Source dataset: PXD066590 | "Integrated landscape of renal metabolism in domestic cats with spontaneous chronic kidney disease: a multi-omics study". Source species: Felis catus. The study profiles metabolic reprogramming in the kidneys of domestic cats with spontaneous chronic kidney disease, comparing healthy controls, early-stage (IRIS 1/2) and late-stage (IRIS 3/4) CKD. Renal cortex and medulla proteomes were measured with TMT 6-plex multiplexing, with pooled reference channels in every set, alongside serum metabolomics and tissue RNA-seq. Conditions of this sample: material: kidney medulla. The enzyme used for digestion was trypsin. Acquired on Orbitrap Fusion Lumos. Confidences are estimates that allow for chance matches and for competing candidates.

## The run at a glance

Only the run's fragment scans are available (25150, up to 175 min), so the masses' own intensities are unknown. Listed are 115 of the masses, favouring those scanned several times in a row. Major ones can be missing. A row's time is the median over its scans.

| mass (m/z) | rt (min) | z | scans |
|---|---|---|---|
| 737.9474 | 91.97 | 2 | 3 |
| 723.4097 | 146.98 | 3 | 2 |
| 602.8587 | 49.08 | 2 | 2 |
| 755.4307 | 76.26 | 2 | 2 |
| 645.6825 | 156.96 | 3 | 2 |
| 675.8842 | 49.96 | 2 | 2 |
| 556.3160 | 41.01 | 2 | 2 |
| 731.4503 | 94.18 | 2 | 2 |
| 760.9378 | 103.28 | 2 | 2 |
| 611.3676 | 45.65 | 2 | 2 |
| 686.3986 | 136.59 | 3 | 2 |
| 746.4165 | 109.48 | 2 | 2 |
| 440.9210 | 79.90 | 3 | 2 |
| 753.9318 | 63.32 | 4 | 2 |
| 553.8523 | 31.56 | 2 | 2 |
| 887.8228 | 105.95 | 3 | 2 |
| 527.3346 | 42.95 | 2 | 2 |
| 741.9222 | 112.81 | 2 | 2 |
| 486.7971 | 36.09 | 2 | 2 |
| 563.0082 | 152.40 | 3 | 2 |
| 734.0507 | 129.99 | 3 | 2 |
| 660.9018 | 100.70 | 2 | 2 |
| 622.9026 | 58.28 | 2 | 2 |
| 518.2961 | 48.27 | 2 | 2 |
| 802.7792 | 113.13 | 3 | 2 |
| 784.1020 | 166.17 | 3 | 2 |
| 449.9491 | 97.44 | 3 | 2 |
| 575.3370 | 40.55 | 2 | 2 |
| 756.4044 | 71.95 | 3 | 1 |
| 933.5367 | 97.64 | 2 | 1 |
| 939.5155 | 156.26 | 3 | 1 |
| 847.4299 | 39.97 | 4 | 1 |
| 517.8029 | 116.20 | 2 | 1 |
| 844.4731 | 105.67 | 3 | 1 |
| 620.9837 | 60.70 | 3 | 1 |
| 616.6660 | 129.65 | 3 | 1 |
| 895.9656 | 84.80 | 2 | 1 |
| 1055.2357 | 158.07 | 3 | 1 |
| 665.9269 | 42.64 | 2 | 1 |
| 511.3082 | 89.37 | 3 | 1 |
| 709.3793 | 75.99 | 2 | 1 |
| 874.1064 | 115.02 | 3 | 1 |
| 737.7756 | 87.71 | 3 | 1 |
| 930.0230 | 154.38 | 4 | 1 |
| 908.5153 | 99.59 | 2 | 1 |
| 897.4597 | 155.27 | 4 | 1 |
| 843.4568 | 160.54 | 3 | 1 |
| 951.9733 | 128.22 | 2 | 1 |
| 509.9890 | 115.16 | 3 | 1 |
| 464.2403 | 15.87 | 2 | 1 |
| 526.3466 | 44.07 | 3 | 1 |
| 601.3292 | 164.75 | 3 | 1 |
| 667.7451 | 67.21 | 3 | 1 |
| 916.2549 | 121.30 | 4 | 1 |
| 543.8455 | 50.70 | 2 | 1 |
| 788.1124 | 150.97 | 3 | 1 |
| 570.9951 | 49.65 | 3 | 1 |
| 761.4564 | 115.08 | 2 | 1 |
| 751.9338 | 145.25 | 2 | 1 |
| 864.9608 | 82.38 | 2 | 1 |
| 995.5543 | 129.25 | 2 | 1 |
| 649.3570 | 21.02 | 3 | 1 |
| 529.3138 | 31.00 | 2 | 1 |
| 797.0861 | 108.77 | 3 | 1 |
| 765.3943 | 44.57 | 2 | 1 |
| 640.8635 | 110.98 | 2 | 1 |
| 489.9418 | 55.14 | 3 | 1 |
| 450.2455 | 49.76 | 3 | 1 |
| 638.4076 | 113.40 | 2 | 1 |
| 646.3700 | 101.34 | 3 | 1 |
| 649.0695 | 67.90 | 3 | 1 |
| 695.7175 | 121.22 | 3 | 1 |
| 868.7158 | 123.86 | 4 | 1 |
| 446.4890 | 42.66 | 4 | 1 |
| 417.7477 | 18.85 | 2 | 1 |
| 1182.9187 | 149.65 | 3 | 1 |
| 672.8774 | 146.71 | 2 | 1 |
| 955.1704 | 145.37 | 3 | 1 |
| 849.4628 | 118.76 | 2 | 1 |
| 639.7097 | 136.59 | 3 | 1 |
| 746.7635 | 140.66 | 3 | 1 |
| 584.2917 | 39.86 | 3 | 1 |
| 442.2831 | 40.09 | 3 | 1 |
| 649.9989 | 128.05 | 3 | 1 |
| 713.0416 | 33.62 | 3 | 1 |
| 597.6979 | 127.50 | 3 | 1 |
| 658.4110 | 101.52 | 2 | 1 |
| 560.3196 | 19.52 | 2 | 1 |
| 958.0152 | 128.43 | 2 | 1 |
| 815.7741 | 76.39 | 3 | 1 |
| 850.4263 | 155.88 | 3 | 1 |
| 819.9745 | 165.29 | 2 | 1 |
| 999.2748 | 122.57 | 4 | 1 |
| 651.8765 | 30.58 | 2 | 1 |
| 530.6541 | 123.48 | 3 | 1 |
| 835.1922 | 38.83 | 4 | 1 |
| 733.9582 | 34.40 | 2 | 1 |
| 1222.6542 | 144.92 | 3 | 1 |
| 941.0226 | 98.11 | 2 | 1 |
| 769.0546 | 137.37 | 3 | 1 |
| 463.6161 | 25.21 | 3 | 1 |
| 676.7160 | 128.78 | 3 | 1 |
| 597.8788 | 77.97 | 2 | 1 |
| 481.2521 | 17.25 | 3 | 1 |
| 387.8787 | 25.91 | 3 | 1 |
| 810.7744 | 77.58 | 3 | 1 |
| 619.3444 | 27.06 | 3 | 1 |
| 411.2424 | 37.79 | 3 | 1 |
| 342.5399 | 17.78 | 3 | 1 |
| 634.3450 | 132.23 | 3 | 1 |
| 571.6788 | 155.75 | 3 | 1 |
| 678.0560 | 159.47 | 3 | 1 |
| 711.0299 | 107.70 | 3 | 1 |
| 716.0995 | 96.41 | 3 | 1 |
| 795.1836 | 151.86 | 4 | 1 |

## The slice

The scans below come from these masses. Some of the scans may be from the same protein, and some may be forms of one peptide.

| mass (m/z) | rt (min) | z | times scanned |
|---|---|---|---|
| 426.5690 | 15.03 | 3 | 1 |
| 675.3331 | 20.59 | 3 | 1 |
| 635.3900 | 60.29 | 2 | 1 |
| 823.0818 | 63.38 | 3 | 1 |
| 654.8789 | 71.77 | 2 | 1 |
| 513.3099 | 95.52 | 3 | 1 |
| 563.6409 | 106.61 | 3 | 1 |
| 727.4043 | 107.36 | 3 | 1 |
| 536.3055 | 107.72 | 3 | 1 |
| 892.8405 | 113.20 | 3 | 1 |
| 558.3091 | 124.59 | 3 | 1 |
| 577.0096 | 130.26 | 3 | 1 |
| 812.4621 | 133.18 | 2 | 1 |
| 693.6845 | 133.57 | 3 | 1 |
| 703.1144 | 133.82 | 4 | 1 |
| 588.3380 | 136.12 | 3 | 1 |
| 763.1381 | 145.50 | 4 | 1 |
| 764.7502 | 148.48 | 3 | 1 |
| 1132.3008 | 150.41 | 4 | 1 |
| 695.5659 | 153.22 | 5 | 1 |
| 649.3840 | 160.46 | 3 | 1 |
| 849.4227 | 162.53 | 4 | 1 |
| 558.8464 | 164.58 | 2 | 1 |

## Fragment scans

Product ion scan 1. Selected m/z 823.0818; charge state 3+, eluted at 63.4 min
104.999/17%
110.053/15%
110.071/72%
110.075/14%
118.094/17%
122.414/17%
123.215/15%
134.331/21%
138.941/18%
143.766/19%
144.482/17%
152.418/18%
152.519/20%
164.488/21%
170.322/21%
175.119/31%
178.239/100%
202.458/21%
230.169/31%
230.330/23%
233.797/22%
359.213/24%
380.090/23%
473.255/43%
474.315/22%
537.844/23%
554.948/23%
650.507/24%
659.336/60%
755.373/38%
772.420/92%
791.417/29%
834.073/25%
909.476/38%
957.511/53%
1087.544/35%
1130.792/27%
Top candidate: (tmt)-ENWLHSQQQEAEQQAALAR via the M+1 peak
Estimated probability: 90%
Competing matches: -
Annotated peaks: y1 +R 175.119, y9 957.511, b1 +(tmt)-E 359.213, b2 +N 473.255, b3 +W 659.336, b4 +L 772.420, b5 +H 909.476, b10++ 755.373, imm(H) 110.071, whole tag 230.169

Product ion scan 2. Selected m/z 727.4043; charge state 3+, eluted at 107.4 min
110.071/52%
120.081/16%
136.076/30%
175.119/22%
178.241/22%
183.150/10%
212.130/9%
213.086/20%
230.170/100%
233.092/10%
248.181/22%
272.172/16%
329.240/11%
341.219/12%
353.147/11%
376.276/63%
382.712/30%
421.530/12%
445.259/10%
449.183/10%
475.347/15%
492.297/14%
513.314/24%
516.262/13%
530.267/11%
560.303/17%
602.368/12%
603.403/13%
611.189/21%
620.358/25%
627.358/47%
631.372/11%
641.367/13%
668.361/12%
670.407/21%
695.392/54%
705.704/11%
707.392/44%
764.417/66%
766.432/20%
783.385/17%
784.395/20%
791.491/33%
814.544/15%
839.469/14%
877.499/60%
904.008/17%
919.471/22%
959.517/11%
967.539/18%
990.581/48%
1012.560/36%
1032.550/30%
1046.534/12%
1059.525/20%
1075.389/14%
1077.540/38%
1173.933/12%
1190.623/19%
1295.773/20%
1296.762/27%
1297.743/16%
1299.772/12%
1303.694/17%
Top candidate: (tmt)-VYQSPDGTLLIHNLQPR
Estimated probability: 99%
Competing matches: -
Annotated peaks: y1 +R 175.119, y2 +P 272.172, y4 +LQ 513.314, y5 +N 627.358, y6 +H 764.417, y6++ 382.712, y7 +I 877.499, y8 +L 990.581, y11++ +GTL 631.372, b1 +(tmt)-V 329.240, b2 +Y 492.297, b3 +Q 620.358, b4 +S 707.392, b6 +PD 919.471, b8 +GT 1077.540, b9 +L 1190.623, b8-H2O 1059.525, internal PD 213.086, imm(H) 110.071, imm(Y) 136.076, whole tag 230.170

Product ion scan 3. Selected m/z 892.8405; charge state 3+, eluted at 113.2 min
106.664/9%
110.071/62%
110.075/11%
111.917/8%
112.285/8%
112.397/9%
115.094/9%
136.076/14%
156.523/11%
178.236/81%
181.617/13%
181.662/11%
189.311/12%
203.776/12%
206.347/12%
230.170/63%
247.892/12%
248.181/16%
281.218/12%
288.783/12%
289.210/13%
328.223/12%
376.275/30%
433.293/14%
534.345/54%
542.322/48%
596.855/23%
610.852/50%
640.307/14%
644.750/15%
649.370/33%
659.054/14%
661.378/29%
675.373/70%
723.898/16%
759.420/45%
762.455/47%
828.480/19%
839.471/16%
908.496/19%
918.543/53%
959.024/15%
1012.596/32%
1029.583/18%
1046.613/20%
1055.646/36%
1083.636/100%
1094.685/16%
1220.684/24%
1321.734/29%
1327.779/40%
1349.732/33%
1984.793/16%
Top candidate: (tmt)-RLEAELAAHEPAIQGVLDTGK(tmt)
Estimated probability: 99%
Competing matches: -
Annotated peaks: y1 +K(tmt) 376.275, y2 +G 433.293, y3 +T 534.345, y4 +D 649.370, y5 +L 762.455, y7 +GV 918.543, y8 +Q 1046.613, y11 +PAI 1327.779, b5 828.480, b7 +LA 1012.596, b8 +A 1083.636, b8++ 542.322, b9 +H 1220.684, b9++ 610.852, b10 +E 1349.732, b10++ 675.373, b11++ +P 723.898, b12++ +A 759.420, b15++ +IQG 908.496, y8-NH3 1029.583, a8 1055.646, a10 1321.734, imm(H) 110.071, whole tag 230.170

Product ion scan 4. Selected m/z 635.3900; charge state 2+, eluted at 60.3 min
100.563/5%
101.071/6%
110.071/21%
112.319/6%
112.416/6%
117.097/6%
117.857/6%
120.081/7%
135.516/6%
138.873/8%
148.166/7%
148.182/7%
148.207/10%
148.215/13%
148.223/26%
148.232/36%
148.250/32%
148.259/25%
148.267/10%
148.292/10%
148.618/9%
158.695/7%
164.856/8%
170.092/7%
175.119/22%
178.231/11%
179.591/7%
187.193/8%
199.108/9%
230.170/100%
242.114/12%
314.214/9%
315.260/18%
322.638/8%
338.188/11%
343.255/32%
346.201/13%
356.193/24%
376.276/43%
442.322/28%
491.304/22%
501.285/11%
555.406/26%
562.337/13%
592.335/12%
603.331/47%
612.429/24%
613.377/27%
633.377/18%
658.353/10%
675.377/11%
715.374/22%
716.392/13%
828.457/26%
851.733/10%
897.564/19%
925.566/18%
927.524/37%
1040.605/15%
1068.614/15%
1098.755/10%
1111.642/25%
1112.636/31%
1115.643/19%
Top candidate: (tmt)-LVLGPSTPTR
Estimated probability: 99%
Competing matches: -
Annotated peaks: y1 +R 175.119, y6 658.353, y7 +G 715.374, y8 +L 828.457, y9 +V 927.524, b1 +(tmt)-L 343.255, b2 +V 442.322, b3 +L 555.406, b4 +G 612.429, b7 +PST 897.564, y3-NH3 356.193, a1 315.260, internal GPS 242.114, whole tag 230.170

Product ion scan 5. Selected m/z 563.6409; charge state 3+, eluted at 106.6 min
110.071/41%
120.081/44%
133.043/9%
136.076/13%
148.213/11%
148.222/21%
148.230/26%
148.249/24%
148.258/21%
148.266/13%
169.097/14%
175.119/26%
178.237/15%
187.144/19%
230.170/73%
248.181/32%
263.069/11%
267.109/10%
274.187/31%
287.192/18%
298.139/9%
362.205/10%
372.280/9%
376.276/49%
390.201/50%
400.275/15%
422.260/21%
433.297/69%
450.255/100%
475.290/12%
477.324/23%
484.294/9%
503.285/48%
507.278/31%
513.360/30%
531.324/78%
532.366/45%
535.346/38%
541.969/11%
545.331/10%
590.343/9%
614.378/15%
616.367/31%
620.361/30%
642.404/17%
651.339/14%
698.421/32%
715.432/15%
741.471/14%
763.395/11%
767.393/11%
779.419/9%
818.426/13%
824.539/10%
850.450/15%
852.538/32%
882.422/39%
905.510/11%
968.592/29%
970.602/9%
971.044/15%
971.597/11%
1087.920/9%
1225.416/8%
Top candidate: (tmt)-NYIM(ox)DFQVGK(tmt)
Estimated probability: 99%
Competing matches: -
Annotated peaks: y1 +K(tmt) 376.276, y2 +G 433.297, y3 +V 532.366, b2 +(tmt)-NY 507.278, b3 +I 620.361, b4 +M(ox) 767.393, b5 +D 882.422, b5-CH4SO 818.426, imm(F) 120.081, imm(Y) 136.076, whole tag 230.170
Probably co-isolated: (tmt)-ILDAVVAQEPLHR, charge 3, m/z 564.00; its peaks: y1 175.119, b4 642.404, b5 741.471, y6 779.419, y7 850.450

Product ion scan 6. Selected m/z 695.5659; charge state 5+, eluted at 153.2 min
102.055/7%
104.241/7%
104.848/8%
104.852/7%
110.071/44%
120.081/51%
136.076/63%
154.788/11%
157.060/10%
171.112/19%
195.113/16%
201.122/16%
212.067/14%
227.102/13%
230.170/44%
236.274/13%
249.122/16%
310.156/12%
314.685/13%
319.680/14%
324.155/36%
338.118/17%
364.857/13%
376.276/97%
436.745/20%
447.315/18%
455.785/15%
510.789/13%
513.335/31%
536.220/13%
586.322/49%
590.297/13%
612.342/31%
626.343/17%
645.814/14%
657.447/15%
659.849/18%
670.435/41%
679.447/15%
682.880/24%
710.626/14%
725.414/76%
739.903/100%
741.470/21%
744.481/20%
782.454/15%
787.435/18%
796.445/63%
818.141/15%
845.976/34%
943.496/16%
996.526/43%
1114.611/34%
Top candidate: (tmt)-VLLDAVC(cam)NHLNLVEGDYFGLEFPDHK(tmt) via the M+1 peak
Estimated probability: 99%
Competing matches: -
Annotated peaks: y1 +K(tmt) 376.276, y2 +H 513.335, y3++ +D 314.685, y4 +P 725.414, y5++ +F 436.745, y8++ +GLE 586.322, y9++ +F 659.849, b4 670.435, b5 +A 741.470, b8 +VC(cam)N 1114.611, b9++ +H 626.343, b10++ +L 682.880, b11++ +N 739.903, b12++ +L 796.445, b13++ +V 845.976, b16++ +EGD 996.526, b12-H2O++ 787.435, internal AV 171.112, imm(E) 102.055, imm(H) 110.071, imm(F) 120.081, imm(Y) 136.076, whole tag 230.170

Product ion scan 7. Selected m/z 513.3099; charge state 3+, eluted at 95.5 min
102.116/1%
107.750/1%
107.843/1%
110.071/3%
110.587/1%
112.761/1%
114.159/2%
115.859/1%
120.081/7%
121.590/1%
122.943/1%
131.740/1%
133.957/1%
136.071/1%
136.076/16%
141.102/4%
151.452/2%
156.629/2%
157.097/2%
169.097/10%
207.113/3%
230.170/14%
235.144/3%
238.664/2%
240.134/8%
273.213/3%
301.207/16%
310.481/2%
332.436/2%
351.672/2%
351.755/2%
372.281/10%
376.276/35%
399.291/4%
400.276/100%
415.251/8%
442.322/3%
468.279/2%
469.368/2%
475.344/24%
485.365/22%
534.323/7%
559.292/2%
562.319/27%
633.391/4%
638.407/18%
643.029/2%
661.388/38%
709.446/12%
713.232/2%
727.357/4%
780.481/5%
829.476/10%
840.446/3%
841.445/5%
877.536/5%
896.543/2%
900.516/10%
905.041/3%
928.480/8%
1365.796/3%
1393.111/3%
Top candidate: (tmt)-QGFVPAAYVK(tmt)
Estimated probability: 99%
Competing matches: -
Annotated peaks: y1 +K(tmt) 376.276, y2 +V 475.344, y3 +Y 638.407, y4 +A 709.446, y5 +A 780.481, y6 +P 877.536, b2 +(tmt)-QG 415.251, b3 +F 562.319, b4 +V 661.388, b6 +PA 829.476, b7 +A 900.516, a3 534.323, a4 633.391, internal PA-CO 141.102, internal PA 169.097, internal PAA 240.134, imm(F) 120.081, imm(Y) 136.076, whole tag 230.170

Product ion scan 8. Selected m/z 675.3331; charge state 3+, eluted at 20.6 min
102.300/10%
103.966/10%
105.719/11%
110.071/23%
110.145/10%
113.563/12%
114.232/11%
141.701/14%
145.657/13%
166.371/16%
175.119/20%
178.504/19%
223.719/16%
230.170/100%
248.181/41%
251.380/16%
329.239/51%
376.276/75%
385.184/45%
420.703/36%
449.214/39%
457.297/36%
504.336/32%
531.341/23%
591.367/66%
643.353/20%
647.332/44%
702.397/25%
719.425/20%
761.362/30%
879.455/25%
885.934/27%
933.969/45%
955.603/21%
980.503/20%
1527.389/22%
Top candidate: (tmt)-HNC(cam)QAGFTC(cam)QNTK(tmt)
Estimated probability: 99%
Competing matches: -
Annotated peaks: y1 +K(tmt) 376.276, y3 +NT 591.367, y4 +Q 719.425, y5 +C(cam) 879.455, y6 +T 980.503, b4++ 385.184, b5++ +A 420.703, b6++ +G 449.214, y4-NH3 702.397, imm(H) 110.071, whole tag 230.170

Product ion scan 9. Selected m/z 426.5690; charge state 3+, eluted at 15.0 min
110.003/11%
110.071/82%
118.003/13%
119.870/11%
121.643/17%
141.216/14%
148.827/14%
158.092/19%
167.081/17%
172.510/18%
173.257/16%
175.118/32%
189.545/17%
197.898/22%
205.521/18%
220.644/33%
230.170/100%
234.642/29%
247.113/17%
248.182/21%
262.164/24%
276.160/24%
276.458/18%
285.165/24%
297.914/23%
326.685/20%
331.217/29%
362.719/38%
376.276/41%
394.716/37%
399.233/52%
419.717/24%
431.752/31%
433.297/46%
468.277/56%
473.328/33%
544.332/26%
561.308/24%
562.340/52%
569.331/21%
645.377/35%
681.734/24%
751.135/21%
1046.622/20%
Top candidate: (tmt)-THTM(ox)EGK(tmt)
Estimated probability: 99%
Competing matches: -
Annotated peaks: y1 +K(tmt) 376.276, y2 +G 433.297, y3 +E 562.340, b1 +(tmt)-T 331.217, b2 +H 468.277, b2++ 234.642, b3++ +T 285.165, y3-H2O 544.332, y4-CH4SO 645.377, b3-H2O++ 276.160, imm(H) 110.071, whole tag 230.170

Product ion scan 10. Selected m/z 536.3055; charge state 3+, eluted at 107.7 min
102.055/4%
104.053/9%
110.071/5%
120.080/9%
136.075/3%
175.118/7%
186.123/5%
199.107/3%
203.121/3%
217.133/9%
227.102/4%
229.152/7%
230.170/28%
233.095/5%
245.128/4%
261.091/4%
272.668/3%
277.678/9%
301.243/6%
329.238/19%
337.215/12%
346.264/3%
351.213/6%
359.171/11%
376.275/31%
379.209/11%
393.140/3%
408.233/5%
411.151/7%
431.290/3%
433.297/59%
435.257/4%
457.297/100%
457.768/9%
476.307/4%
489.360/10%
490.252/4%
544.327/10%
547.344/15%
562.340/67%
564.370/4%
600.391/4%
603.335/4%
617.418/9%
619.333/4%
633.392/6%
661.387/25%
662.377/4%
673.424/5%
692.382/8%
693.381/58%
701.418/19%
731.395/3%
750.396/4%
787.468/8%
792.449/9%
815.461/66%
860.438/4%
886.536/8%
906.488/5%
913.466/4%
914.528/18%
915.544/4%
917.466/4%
Top candidate: (tmt)-VQPFNVMEGK(tmt)
Estimated probability: 99%
Competing matches: -
Annotated peaks: y1 +K(tmt) 376.275, y2 +G 433.297, y3 +E 562.340, y4 +M 693.381, y5 +V 792.449, y6 +N 906.488, b1 +(tmt)-V 329.238, b2 +Q 457.297, b4 +PF 701.418, b5 +N 815.461, b6 +V 914.528, y3-H2O 544.327, y3-H2O++ 272.668, a1 301.243, a4 673.424, a5 787.468, a6 886.536, internal PF-CO 217.133, internal ME-CO 233.095, internal PF 245.128, internal ME 261.091, internal PFN 359.171, imm(E) 102.055, imm(M) 104.053, imm(F) 120.080, whole tag 230.170
Probably co-isolated: (tmt)-MELQEMQLK(tmt), charge 3, m/z 536.64; its peaks: y2 489.360, b2 490.252, b3 603.335, y3 617.418, b4 731.395, b5 860.438

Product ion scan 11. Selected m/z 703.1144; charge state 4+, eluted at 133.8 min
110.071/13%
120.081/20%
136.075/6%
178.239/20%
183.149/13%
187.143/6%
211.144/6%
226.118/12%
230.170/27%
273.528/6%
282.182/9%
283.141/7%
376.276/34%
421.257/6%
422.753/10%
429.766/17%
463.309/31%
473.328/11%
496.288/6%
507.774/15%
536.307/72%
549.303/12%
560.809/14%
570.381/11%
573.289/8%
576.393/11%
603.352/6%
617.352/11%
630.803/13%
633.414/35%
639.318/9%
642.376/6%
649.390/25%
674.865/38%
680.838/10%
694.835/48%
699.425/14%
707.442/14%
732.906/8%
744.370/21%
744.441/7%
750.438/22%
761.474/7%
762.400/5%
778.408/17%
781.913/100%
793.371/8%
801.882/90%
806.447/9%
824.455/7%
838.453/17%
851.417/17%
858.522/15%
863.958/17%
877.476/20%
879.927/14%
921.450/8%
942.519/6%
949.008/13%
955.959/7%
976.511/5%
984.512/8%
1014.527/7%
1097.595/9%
Top candidate: (tmt)-AYWQVHMDQVDVGTSLTLC(cam)K(tmt)
Estimated probability: 99%
Competing matches: -
Annotated peaks: y1 +K(tmt) 376.276, y2 +C(cam) 536.307, y3 +L 649.390, y4 +T 750.438, b4 778.408, b5 +V 877.476, b6 +H 1014.527, b6++ 507.774, b7++ +M 573.289, b8++ +D 630.803, b9++ +Q 694.835, b10++ +V 744.370, b11++ +D 801.882, b12++ +V 851.417, b13++ +G 879.927, b11-NH3++ 793.371, b14-H2O++ 921.450, imm(H) 110.071, imm(Y) 136.075, whole tag 230.170
Probably co-isolated: (tmt)-QLVHHFEIDVDIFEPQGISK(tmt), charge 4, m/z 703.14; its peaks: y2 463.309, b3 570.381, y3 576.393, y4 633.414, b4 707.442, y5 761.474, y6 858.522

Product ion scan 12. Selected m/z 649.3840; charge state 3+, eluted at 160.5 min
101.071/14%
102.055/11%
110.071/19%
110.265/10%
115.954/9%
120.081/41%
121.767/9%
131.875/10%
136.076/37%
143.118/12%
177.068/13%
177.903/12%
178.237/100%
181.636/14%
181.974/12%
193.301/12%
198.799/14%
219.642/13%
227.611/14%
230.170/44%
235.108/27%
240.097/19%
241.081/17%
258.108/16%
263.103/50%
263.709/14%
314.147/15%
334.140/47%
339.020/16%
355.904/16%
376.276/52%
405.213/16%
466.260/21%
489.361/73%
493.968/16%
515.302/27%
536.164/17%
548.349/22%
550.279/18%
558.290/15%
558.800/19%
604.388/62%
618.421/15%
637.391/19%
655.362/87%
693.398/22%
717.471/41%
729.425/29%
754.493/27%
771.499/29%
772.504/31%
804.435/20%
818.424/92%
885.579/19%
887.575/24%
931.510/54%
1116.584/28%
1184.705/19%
Top candidate: (tmt)-NPVDYIQGLLDLK(tmt)
Estimated probability: 99%
Competing matches: -
Annotated peaks: y1 +K(tmt) 376.276, y2 +L 489.361, y3 +D 604.388, y4 +L 717.471, y6 +GL 887.575, b4 655.362, b5 +Y 818.424, b6 +I 931.510, b8 +QG 1116.584, y9-H2O++ 637.391, internal YIQ 405.213, imm(Q) 101.071, imm(Y) 136.076, whole tag 230.170

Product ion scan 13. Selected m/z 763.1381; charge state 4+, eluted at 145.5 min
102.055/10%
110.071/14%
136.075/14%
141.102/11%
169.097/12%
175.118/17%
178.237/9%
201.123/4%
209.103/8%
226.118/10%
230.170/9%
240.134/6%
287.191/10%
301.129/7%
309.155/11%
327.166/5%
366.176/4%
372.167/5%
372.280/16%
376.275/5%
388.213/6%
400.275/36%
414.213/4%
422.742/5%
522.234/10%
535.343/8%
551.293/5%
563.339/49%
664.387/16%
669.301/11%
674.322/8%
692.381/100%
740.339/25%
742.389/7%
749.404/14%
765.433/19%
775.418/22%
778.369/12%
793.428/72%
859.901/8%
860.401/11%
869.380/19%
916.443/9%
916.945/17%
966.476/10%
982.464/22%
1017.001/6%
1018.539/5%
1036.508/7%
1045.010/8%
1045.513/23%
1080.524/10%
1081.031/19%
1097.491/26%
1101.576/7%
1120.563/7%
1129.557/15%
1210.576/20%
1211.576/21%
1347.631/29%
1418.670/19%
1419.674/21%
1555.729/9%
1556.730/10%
Top candidate: (tmt)-GIYETPAGTVLYHAHLDIEAFTMDR
Estimated probability: 99%
Competing matches: -
Annotated peaks: y1 +R 175.118, y4 +TMD 522.234, y5 +F 669.301, y6 +A 740.339, y7 +E 869.380, y8 +I 982.464, y9 +D 1097.491, y10 +L 1210.576, y11 +H 1347.631, y11++ 674.322, y12 +A 1418.670, y13 +H 1555.729, y13++ 778.369, y14++ +Y 859.901, y15++ +L 916.443, y18++ +GTV 1045.010, y19++ +A 1080.524, b1 +(tmt)-G 287.191, b2 +I 400.275, b3 +Y 563.339, b4 +E 692.381, b5 +T 793.428, b8 +PAG 1018.539, b5-H2O 775.418, b9-H2O 1101.576, a2 372.280, a3 535.343, a4 664.387, a5 765.433, internal PA-CO 141.102, internal PA 169.097, internal TV 201.123, internal HA 209.103, internal PAG 226.118, internal YH 301.129, internal TPAG 327.166, internal HLD 366.176, internal YHA 372.167, internal LYH 414.213, imm(E) 102.055, imm(H) 110.071, imm(Y) 136.075, whole tag 230.170, y14++ iso1 860.401, y15++ iso1 916.945, y19++ iso1 1081.031, y10 iso1 1211.576, y12 iso1 1419.674, y13 iso1 1556.730

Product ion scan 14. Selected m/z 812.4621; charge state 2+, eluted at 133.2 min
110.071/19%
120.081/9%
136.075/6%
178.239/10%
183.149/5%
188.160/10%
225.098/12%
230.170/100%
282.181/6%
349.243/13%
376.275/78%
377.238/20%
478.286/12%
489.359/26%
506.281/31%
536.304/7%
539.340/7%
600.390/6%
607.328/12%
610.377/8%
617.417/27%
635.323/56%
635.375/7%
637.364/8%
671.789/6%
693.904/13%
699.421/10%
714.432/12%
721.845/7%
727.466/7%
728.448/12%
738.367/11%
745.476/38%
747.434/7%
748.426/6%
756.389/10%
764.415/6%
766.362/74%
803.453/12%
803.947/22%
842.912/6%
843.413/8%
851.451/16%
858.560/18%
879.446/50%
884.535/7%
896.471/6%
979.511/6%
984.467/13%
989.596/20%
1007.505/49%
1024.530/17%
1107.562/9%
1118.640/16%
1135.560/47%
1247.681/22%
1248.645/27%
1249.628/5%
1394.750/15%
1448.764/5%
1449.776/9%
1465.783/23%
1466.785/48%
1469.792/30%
Top candidate: (tmt)-FEEMIQQIK(tmt)
Estimated probability: 99%
Competing matches: -
Annotated peaks: y1 +K(tmt) 376.275, y2 +I 489.359, y3 +Q 617.417, y4 +Q 745.476, y5 +I 858.560, y6 +M 989.596, y7 +E 1118.640, y8 +E 1247.681, b1 +(tmt)-F 377.238, b2 +E 506.281, b3 +E 635.323, b4 +M 766.362, b5 +I 879.446, b6 +Q 1007.505, b7 +Q 1135.560, b8 +I 1248.645, y3-NH3 600.390, y4-H2O 727.466, y4-NH3 728.448, a1 349.243, a2 478.286, a3 607.328, a4 738.367, a5 851.451, a6 979.511, a7 1107.562, prec-H2O++ 803.453, prec-NH3++ 803.947, imm(F) 120.081, whole tag 230.170

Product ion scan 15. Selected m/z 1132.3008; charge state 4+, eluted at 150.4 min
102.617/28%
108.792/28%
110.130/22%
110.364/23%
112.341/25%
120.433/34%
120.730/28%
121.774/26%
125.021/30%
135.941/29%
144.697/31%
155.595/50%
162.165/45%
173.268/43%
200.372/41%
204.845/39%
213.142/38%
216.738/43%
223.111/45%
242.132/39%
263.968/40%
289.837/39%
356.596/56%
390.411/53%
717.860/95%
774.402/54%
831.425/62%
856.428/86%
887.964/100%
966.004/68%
Top candidate: (tmt)-ISESTAQTYSHLNIVGLVGSIDNDFC(cam)GTDMTIGTDSALHR via the M+1 peak
Estimated probability: 60%
Competing matches: -
Annotated peaks: y8 856.428, b11++ 717.860, b12++ +L 774.402, b13++ +N 831.425, b14++ +I 887.964, b16++ +VG 966.004

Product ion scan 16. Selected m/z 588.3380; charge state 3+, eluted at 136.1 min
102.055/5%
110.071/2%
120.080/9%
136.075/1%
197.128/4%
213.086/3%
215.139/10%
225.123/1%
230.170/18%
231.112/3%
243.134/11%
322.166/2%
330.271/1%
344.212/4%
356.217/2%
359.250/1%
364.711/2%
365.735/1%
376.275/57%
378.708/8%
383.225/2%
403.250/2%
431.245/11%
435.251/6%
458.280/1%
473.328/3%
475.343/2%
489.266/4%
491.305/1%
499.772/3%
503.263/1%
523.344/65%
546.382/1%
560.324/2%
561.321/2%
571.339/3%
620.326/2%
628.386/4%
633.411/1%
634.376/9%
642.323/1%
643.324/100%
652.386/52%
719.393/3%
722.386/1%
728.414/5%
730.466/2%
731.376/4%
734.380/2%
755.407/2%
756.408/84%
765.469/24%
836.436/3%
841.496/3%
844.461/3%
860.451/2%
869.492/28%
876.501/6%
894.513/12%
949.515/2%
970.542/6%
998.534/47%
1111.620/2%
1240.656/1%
Top candidate: (tmt)-NSPDILEIEFK(tmt)
Estimated probability: 99%
Competing matches: -
Annotated peaks: y1 +K(tmt) 376.275, y2 +F 523.344, y3 +E 652.386, y4 +I 765.469, y5 +E 894.513, b1 +(tmt)-N 344.212, b2 +S 431.245, b4 +PD 643.324, b5 +I 756.408, b6 +L 869.492, b7 +E 998.534, b8 +I 1111.620, b9 +E 1240.656, y1-NH3 359.250, y3-H2O 634.376, y5-H2O 876.501, a2 403.250, a5 728.414, a6 841.496, a7 970.542, internal PD 213.086, internal LE-CO 215.139, internal LE-H2O 225.123, internal LE 243.134, internal ILE 356.217, imm(E) 102.055, imm(F) 120.080, whole tag 230.170

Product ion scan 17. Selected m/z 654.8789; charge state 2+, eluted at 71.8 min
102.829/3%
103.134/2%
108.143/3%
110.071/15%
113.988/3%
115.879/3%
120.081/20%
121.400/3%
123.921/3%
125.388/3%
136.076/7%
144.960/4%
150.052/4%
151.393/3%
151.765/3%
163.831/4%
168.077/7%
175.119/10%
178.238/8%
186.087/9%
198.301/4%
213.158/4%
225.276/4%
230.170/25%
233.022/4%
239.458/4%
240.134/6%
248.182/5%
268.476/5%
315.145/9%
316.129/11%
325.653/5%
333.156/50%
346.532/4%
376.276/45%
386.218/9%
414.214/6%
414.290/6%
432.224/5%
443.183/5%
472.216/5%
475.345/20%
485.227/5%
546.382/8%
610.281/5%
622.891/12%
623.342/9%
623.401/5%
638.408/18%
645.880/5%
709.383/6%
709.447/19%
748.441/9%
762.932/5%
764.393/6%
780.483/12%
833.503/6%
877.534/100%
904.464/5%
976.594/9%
Compared with scan 7, the neutral mass is about 229.16 Da lighter. The peaks in common include scan 7's y1, y2, y3, y4, y5 and y6. Shifted by that mass: that scan's b2 to 186.087, b3 to 333.156, b4 to 432.224.
Top candidate: QGFVPAAYVK(tmt)
Estimated probability: 99%
Competing matches: -
Annotated peaks: y1 +K(tmt) 376.276, y2 +V 475.345, y3 +Y 638.408, y4 +A 709.447, y5 +A 780.483, y6 +P 877.534, b2 +QG 186.087, b3 +F 333.156, b4 +V 432.224, b2-H2O 168.077, b3-H2O 315.145, b3-NH3 316.129, b4-H2O 414.214, prec-H2O++ 645.880, internal PAA 240.134, imm(F) 120.081, imm(Y) 136.076, whole tag 230.170

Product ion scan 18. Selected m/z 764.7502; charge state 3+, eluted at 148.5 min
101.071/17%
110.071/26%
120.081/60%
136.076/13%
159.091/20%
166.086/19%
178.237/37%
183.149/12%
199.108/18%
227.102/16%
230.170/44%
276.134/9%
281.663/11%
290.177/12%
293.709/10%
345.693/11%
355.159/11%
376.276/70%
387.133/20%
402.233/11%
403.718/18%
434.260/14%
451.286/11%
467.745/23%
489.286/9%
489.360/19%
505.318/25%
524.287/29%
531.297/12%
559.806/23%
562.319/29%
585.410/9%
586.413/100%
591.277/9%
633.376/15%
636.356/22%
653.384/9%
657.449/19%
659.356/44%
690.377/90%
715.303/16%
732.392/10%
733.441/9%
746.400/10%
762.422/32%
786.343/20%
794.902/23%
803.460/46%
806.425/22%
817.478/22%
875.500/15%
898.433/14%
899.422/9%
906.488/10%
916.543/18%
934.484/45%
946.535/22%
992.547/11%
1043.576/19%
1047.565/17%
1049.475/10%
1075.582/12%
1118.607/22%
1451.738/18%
Top candidate: (tmt)-ATEQFQLAVEALEQEK(tmt)
Estimated probability: 90%
Competing matches: -
Annotated peaks: y1 +K(tmt) 376.276, y2 +E 505.318, y3 +Q 633.376, y4 +E 762.422, y5 +L 875.500, y6 +A 946.535, y7 +E 1075.582, b3 +(tmt)-ATE 531.297, b4 +Q 659.356, b5 +F 806.425, b6 +Q 934.484, b7 +L 1047.565, b8 +A 1118.607, a6 906.488, imm(Q) 101.071, imm(F) 120.081, whole tag 230.170

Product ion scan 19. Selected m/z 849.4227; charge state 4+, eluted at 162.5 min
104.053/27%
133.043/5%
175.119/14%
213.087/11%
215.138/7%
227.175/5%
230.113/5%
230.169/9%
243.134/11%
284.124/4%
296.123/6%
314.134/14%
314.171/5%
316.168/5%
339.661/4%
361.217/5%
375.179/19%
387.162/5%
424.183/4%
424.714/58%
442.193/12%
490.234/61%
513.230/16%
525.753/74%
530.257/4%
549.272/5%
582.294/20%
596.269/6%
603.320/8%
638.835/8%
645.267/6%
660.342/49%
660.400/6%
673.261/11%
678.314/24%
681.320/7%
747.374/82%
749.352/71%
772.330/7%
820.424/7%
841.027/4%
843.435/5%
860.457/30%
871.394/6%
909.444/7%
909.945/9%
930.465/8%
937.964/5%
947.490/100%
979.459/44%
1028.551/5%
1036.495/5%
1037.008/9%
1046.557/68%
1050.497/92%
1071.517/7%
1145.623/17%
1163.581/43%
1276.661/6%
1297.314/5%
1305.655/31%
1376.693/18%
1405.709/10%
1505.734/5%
Top candidate: (tmt)-MGMEAVMALLEATPDTQAC(cam)VVSLSGNQSVR
Estimated probability: 99%
Competing matches: -
Annotated peaks: y1 +R 175.119, y5 603.320, y6 +G 660.342, y7 +S 747.374, y8 +L 860.457, y9 +S 947.490, y10 +V 1046.557, y11 +V 1145.623, y12 +C(cam) 1305.655, y13 +A 1376.693, y17++ 909.444, b3 +(tmt)-MGM 549.272, b4 +E 678.314, b5 +A 749.352, b7 +VM 979.459, b8 +A 1050.497, b9 +L 1163.581, b10 +L 1276.661, b11 +E 1405.709, y8-NH3 843.435, y9-NH3 930.465, y10-H2O 1028.551, internal PD 213.087, internal LE-CO 215.138, internal LL 227.175, internal TQ 230.113, internal LE 243.134, internal TPD-H2O 296.123, internal TPD 314.134, internal LEA 314.171, internal MAL 316.168, internal SGNQ 387.162, internal PDTQ 442.193, internal PDTQA 513.230, internal PDTQAC(cam) 673.261, imm(M) 104.053, imm(C(cam)) 133.043, whole tag 230.169, y17++ iso1 909.945

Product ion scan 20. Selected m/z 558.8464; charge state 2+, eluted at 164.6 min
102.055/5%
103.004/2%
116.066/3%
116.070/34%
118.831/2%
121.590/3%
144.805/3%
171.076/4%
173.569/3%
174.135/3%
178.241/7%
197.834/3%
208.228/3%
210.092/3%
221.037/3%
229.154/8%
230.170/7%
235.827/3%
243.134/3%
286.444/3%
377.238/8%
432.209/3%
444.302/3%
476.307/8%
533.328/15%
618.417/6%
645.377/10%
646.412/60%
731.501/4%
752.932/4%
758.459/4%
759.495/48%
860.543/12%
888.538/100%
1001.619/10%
Top candidate: (tmt)-FVGLLELP
Estimated probability: 99%
Competing matches: -
Annotated peaks: y1 +P 116.070, y2 +L 229.154, b1 +(tmt)-F 377.238, b2 +V 476.307, b3 +G 533.328, b4 +L 646.412, b5 +L 759.495, b6 +E 888.538, b7 +L 1001.619, a4 618.417, a5 731.501, a6 860.543, internal LE 243.134, imm(E) 102.055, whole tag 230.170

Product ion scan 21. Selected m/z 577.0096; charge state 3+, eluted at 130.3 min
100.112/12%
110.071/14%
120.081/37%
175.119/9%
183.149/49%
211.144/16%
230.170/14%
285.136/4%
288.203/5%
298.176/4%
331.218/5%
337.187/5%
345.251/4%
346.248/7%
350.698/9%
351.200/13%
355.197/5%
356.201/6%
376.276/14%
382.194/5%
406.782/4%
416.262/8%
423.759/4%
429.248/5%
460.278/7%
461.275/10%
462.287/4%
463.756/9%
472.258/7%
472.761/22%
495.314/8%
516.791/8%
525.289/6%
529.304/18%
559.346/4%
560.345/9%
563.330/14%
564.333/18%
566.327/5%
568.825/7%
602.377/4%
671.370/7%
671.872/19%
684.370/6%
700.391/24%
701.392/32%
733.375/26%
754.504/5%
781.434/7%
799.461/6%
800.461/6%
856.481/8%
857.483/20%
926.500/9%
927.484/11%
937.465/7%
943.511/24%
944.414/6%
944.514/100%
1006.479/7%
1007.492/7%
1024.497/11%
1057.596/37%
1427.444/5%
Top candidate: not identified

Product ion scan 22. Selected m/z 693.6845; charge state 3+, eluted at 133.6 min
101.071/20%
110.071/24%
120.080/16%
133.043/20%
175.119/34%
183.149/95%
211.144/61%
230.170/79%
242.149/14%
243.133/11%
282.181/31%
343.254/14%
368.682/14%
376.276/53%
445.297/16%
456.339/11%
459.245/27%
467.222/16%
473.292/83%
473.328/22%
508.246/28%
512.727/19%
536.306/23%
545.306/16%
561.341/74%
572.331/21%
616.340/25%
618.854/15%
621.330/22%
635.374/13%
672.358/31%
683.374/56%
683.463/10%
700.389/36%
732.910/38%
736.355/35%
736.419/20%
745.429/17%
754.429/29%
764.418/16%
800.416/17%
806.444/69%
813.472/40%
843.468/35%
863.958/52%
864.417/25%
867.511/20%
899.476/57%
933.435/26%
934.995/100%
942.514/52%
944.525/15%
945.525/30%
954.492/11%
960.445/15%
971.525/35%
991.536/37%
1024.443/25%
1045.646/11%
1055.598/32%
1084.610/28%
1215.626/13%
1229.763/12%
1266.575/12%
Top candidate: (tmt)-M(ox)MLDQC(cam)LELQLFHR
Estimated probability: 55%
Competing matches: (tmt)-MM(ox)LDQC(cam)LELQLFHR [45%]
Localization is not certain.
Annotated peaks (best match): y1 +R 175.119, y3 +FH 459.245, y4 +L 572.331, y5 +Q 700.389, y6 +L 813.472, y7 +E 942.514, y8 +L 1055.598, y9 +C(cam) 1215.626, b2 +(tmt)-M(ox)M 508.246, b3 +L 621.330, b4 +D 736.355, b5 +Q 864.417, b6 +C(cam) 1024.443, b8 +LE 1266.575, b4-CH4SO 672.358, b5-CH4SO 800.416, b6-CH4SO 960.445, imm(Q) 101.071, imm(H) 110.071, imm(F) 120.080, imm(C(cam)) 133.043, whole tag 230.170

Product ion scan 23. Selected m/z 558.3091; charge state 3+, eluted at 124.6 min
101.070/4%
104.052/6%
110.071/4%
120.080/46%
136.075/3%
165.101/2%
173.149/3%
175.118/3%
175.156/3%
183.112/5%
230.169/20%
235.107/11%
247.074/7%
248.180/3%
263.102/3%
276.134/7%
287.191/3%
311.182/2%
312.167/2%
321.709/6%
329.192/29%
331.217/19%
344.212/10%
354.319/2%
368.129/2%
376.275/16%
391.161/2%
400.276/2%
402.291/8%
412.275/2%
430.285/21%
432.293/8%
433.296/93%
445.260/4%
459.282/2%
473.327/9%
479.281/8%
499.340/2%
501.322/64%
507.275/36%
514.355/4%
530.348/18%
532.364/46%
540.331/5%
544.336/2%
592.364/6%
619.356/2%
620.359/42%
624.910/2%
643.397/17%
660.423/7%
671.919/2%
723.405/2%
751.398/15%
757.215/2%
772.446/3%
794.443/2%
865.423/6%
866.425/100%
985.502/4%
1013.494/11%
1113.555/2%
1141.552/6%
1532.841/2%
Against scan 5, the neutral mass is about 16.00 Da lighter. Shared peaks include that scan's b2, b3, y1, y2 and y3. Shifted by that mass: that scan's b4 to 751.398, b5 to 866.425.
Top candidate: (tmt)-NYIMDFQVGK(tmt)
Estimated probability: 99%
Competing matches: -
Annotated peaks: y1 +K(tmt) 376.275, y2 +G 433.296, y3 +V 532.364, y4 +Q 660.423, b1 +(tmt)-N 344.212, b2 +Y 507.275, b3 +I 620.359, b4 +M 751.398, b5 +D 866.425, b6 +F 1013.494, b7 +Q 1141.552, y3-H2O 514.355, y4-NH3 643.397, a2 479.281, a3 592.364, a4 723.405, a6 985.502, a7 1113.555, internal DF-CO 235.107, internal MD 247.074, internal DF 263.102, internal FQ 276.134, internal DFQ 391.161, imm(Q) 101.070, imm(M) 104.052, imm(F) 120.080, imm(Y) 136.075, whole tag 230.169

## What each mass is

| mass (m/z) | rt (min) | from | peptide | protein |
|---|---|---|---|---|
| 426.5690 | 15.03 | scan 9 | (tmt)-THTM(ox)EGK(tmt) | KIF5B |
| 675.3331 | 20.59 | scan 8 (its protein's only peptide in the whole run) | (tmt)-HNC(cam)QAGFTC(cam)QNTK(tmt) | FBLN2 (rests on one peptide) |
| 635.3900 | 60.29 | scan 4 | (tmt)-LVLGPSTPTR | SMTN |
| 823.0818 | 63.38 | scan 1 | (tmt)-ENWLHSQQQEAEQQAALAR via the M+1 peak | SMTN |
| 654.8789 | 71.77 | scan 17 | QGFVPAAYVK(tmt) | SPTAN1 |
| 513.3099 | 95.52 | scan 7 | (tmt)-QGFVPAAYVK(tmt) | SPTAN1 |
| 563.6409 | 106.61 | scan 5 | (tmt)-NYIM(ox)DFQVGK(tmt) | RBP1 |
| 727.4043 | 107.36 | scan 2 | (tmt)-VYQSPDGTLLIHNLQPR | PAPLN |
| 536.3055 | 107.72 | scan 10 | (tmt)-VQPFNVMEGK(tmt) | LAMP2 |
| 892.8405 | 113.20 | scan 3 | (tmt)-RLEAELAAHEPAIQGVLDTGK(tmt) | SPTAN1 |
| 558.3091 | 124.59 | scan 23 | (tmt)-NYIMDFQVGK(tmt) | RBP1 |
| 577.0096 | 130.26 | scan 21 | unknown | - |
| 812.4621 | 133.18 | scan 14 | (tmt)-FEEMIQQIK(tmt) | CCT5 |
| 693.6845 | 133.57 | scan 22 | (tmt)-M(ox)MLDQC(cam)LELQLFHR (site uncertain) | SPTAN1 |
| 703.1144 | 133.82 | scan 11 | (tmt)-AYWQVHMDQVDVGTSLTLC(cam)K(tmt) | Cathepsin D (A0ABI7W5T3) |
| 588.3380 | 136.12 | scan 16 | (tmt)-NSPDILEIEFK(tmt) | ASS1 |
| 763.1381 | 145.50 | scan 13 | (tmt)-GIYETPAGTVLYHAHLDIEAFTMDR | ASS1 |
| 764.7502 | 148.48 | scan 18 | (tmt)-ATEQFQLAVEALEQEK(tmt) | NES |
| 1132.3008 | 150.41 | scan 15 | (tmt)-ISESTAQTYSHLNIVGLVGSIDNDFC(cam)GTDMTIGTDSALHR via the M+1 peak (uncertain) | PFKL, if the peptide is right |
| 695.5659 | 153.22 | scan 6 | (tmt)-VLLDAVC(cam)NHLNLVEGDYFGLEFPDHK(tmt) via the M+1 peak | FARP1 |
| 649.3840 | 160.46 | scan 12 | (tmt)-NPVDYIQGLLDLK(tmt) | CUL3 |
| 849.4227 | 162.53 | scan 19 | (tmt)-MGMEAVMALLEATPDTQAC(cam)VVSLSGNQSVR | PFKL |
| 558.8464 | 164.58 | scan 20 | (tmt)-FVGLLELP | EPHX1 |

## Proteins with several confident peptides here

- Scans 1 and 4: 2 peptides of Calponin-homology (CH) domain-containing protein (SMTN, A0ABI7ZSC8). These scans cover residues 63-81 and 354-363 of its 916 residues.
- Scans 3, 7, 17 and 22: 3 peptides of Spectrin alpha, non-erythrocytic 1 (SPTAN1, A0ABI8AFX9). These scans cover residues 1013-1022, 1439-1452 and 1808-1828 of its 2472 residues.
- Scans 13 and 16: 2 peptides of argininosuccinate synthase (ASS1, A0ABI7Y4R5). These scans cover residues 269-279 and 331-355 of its 463 residues.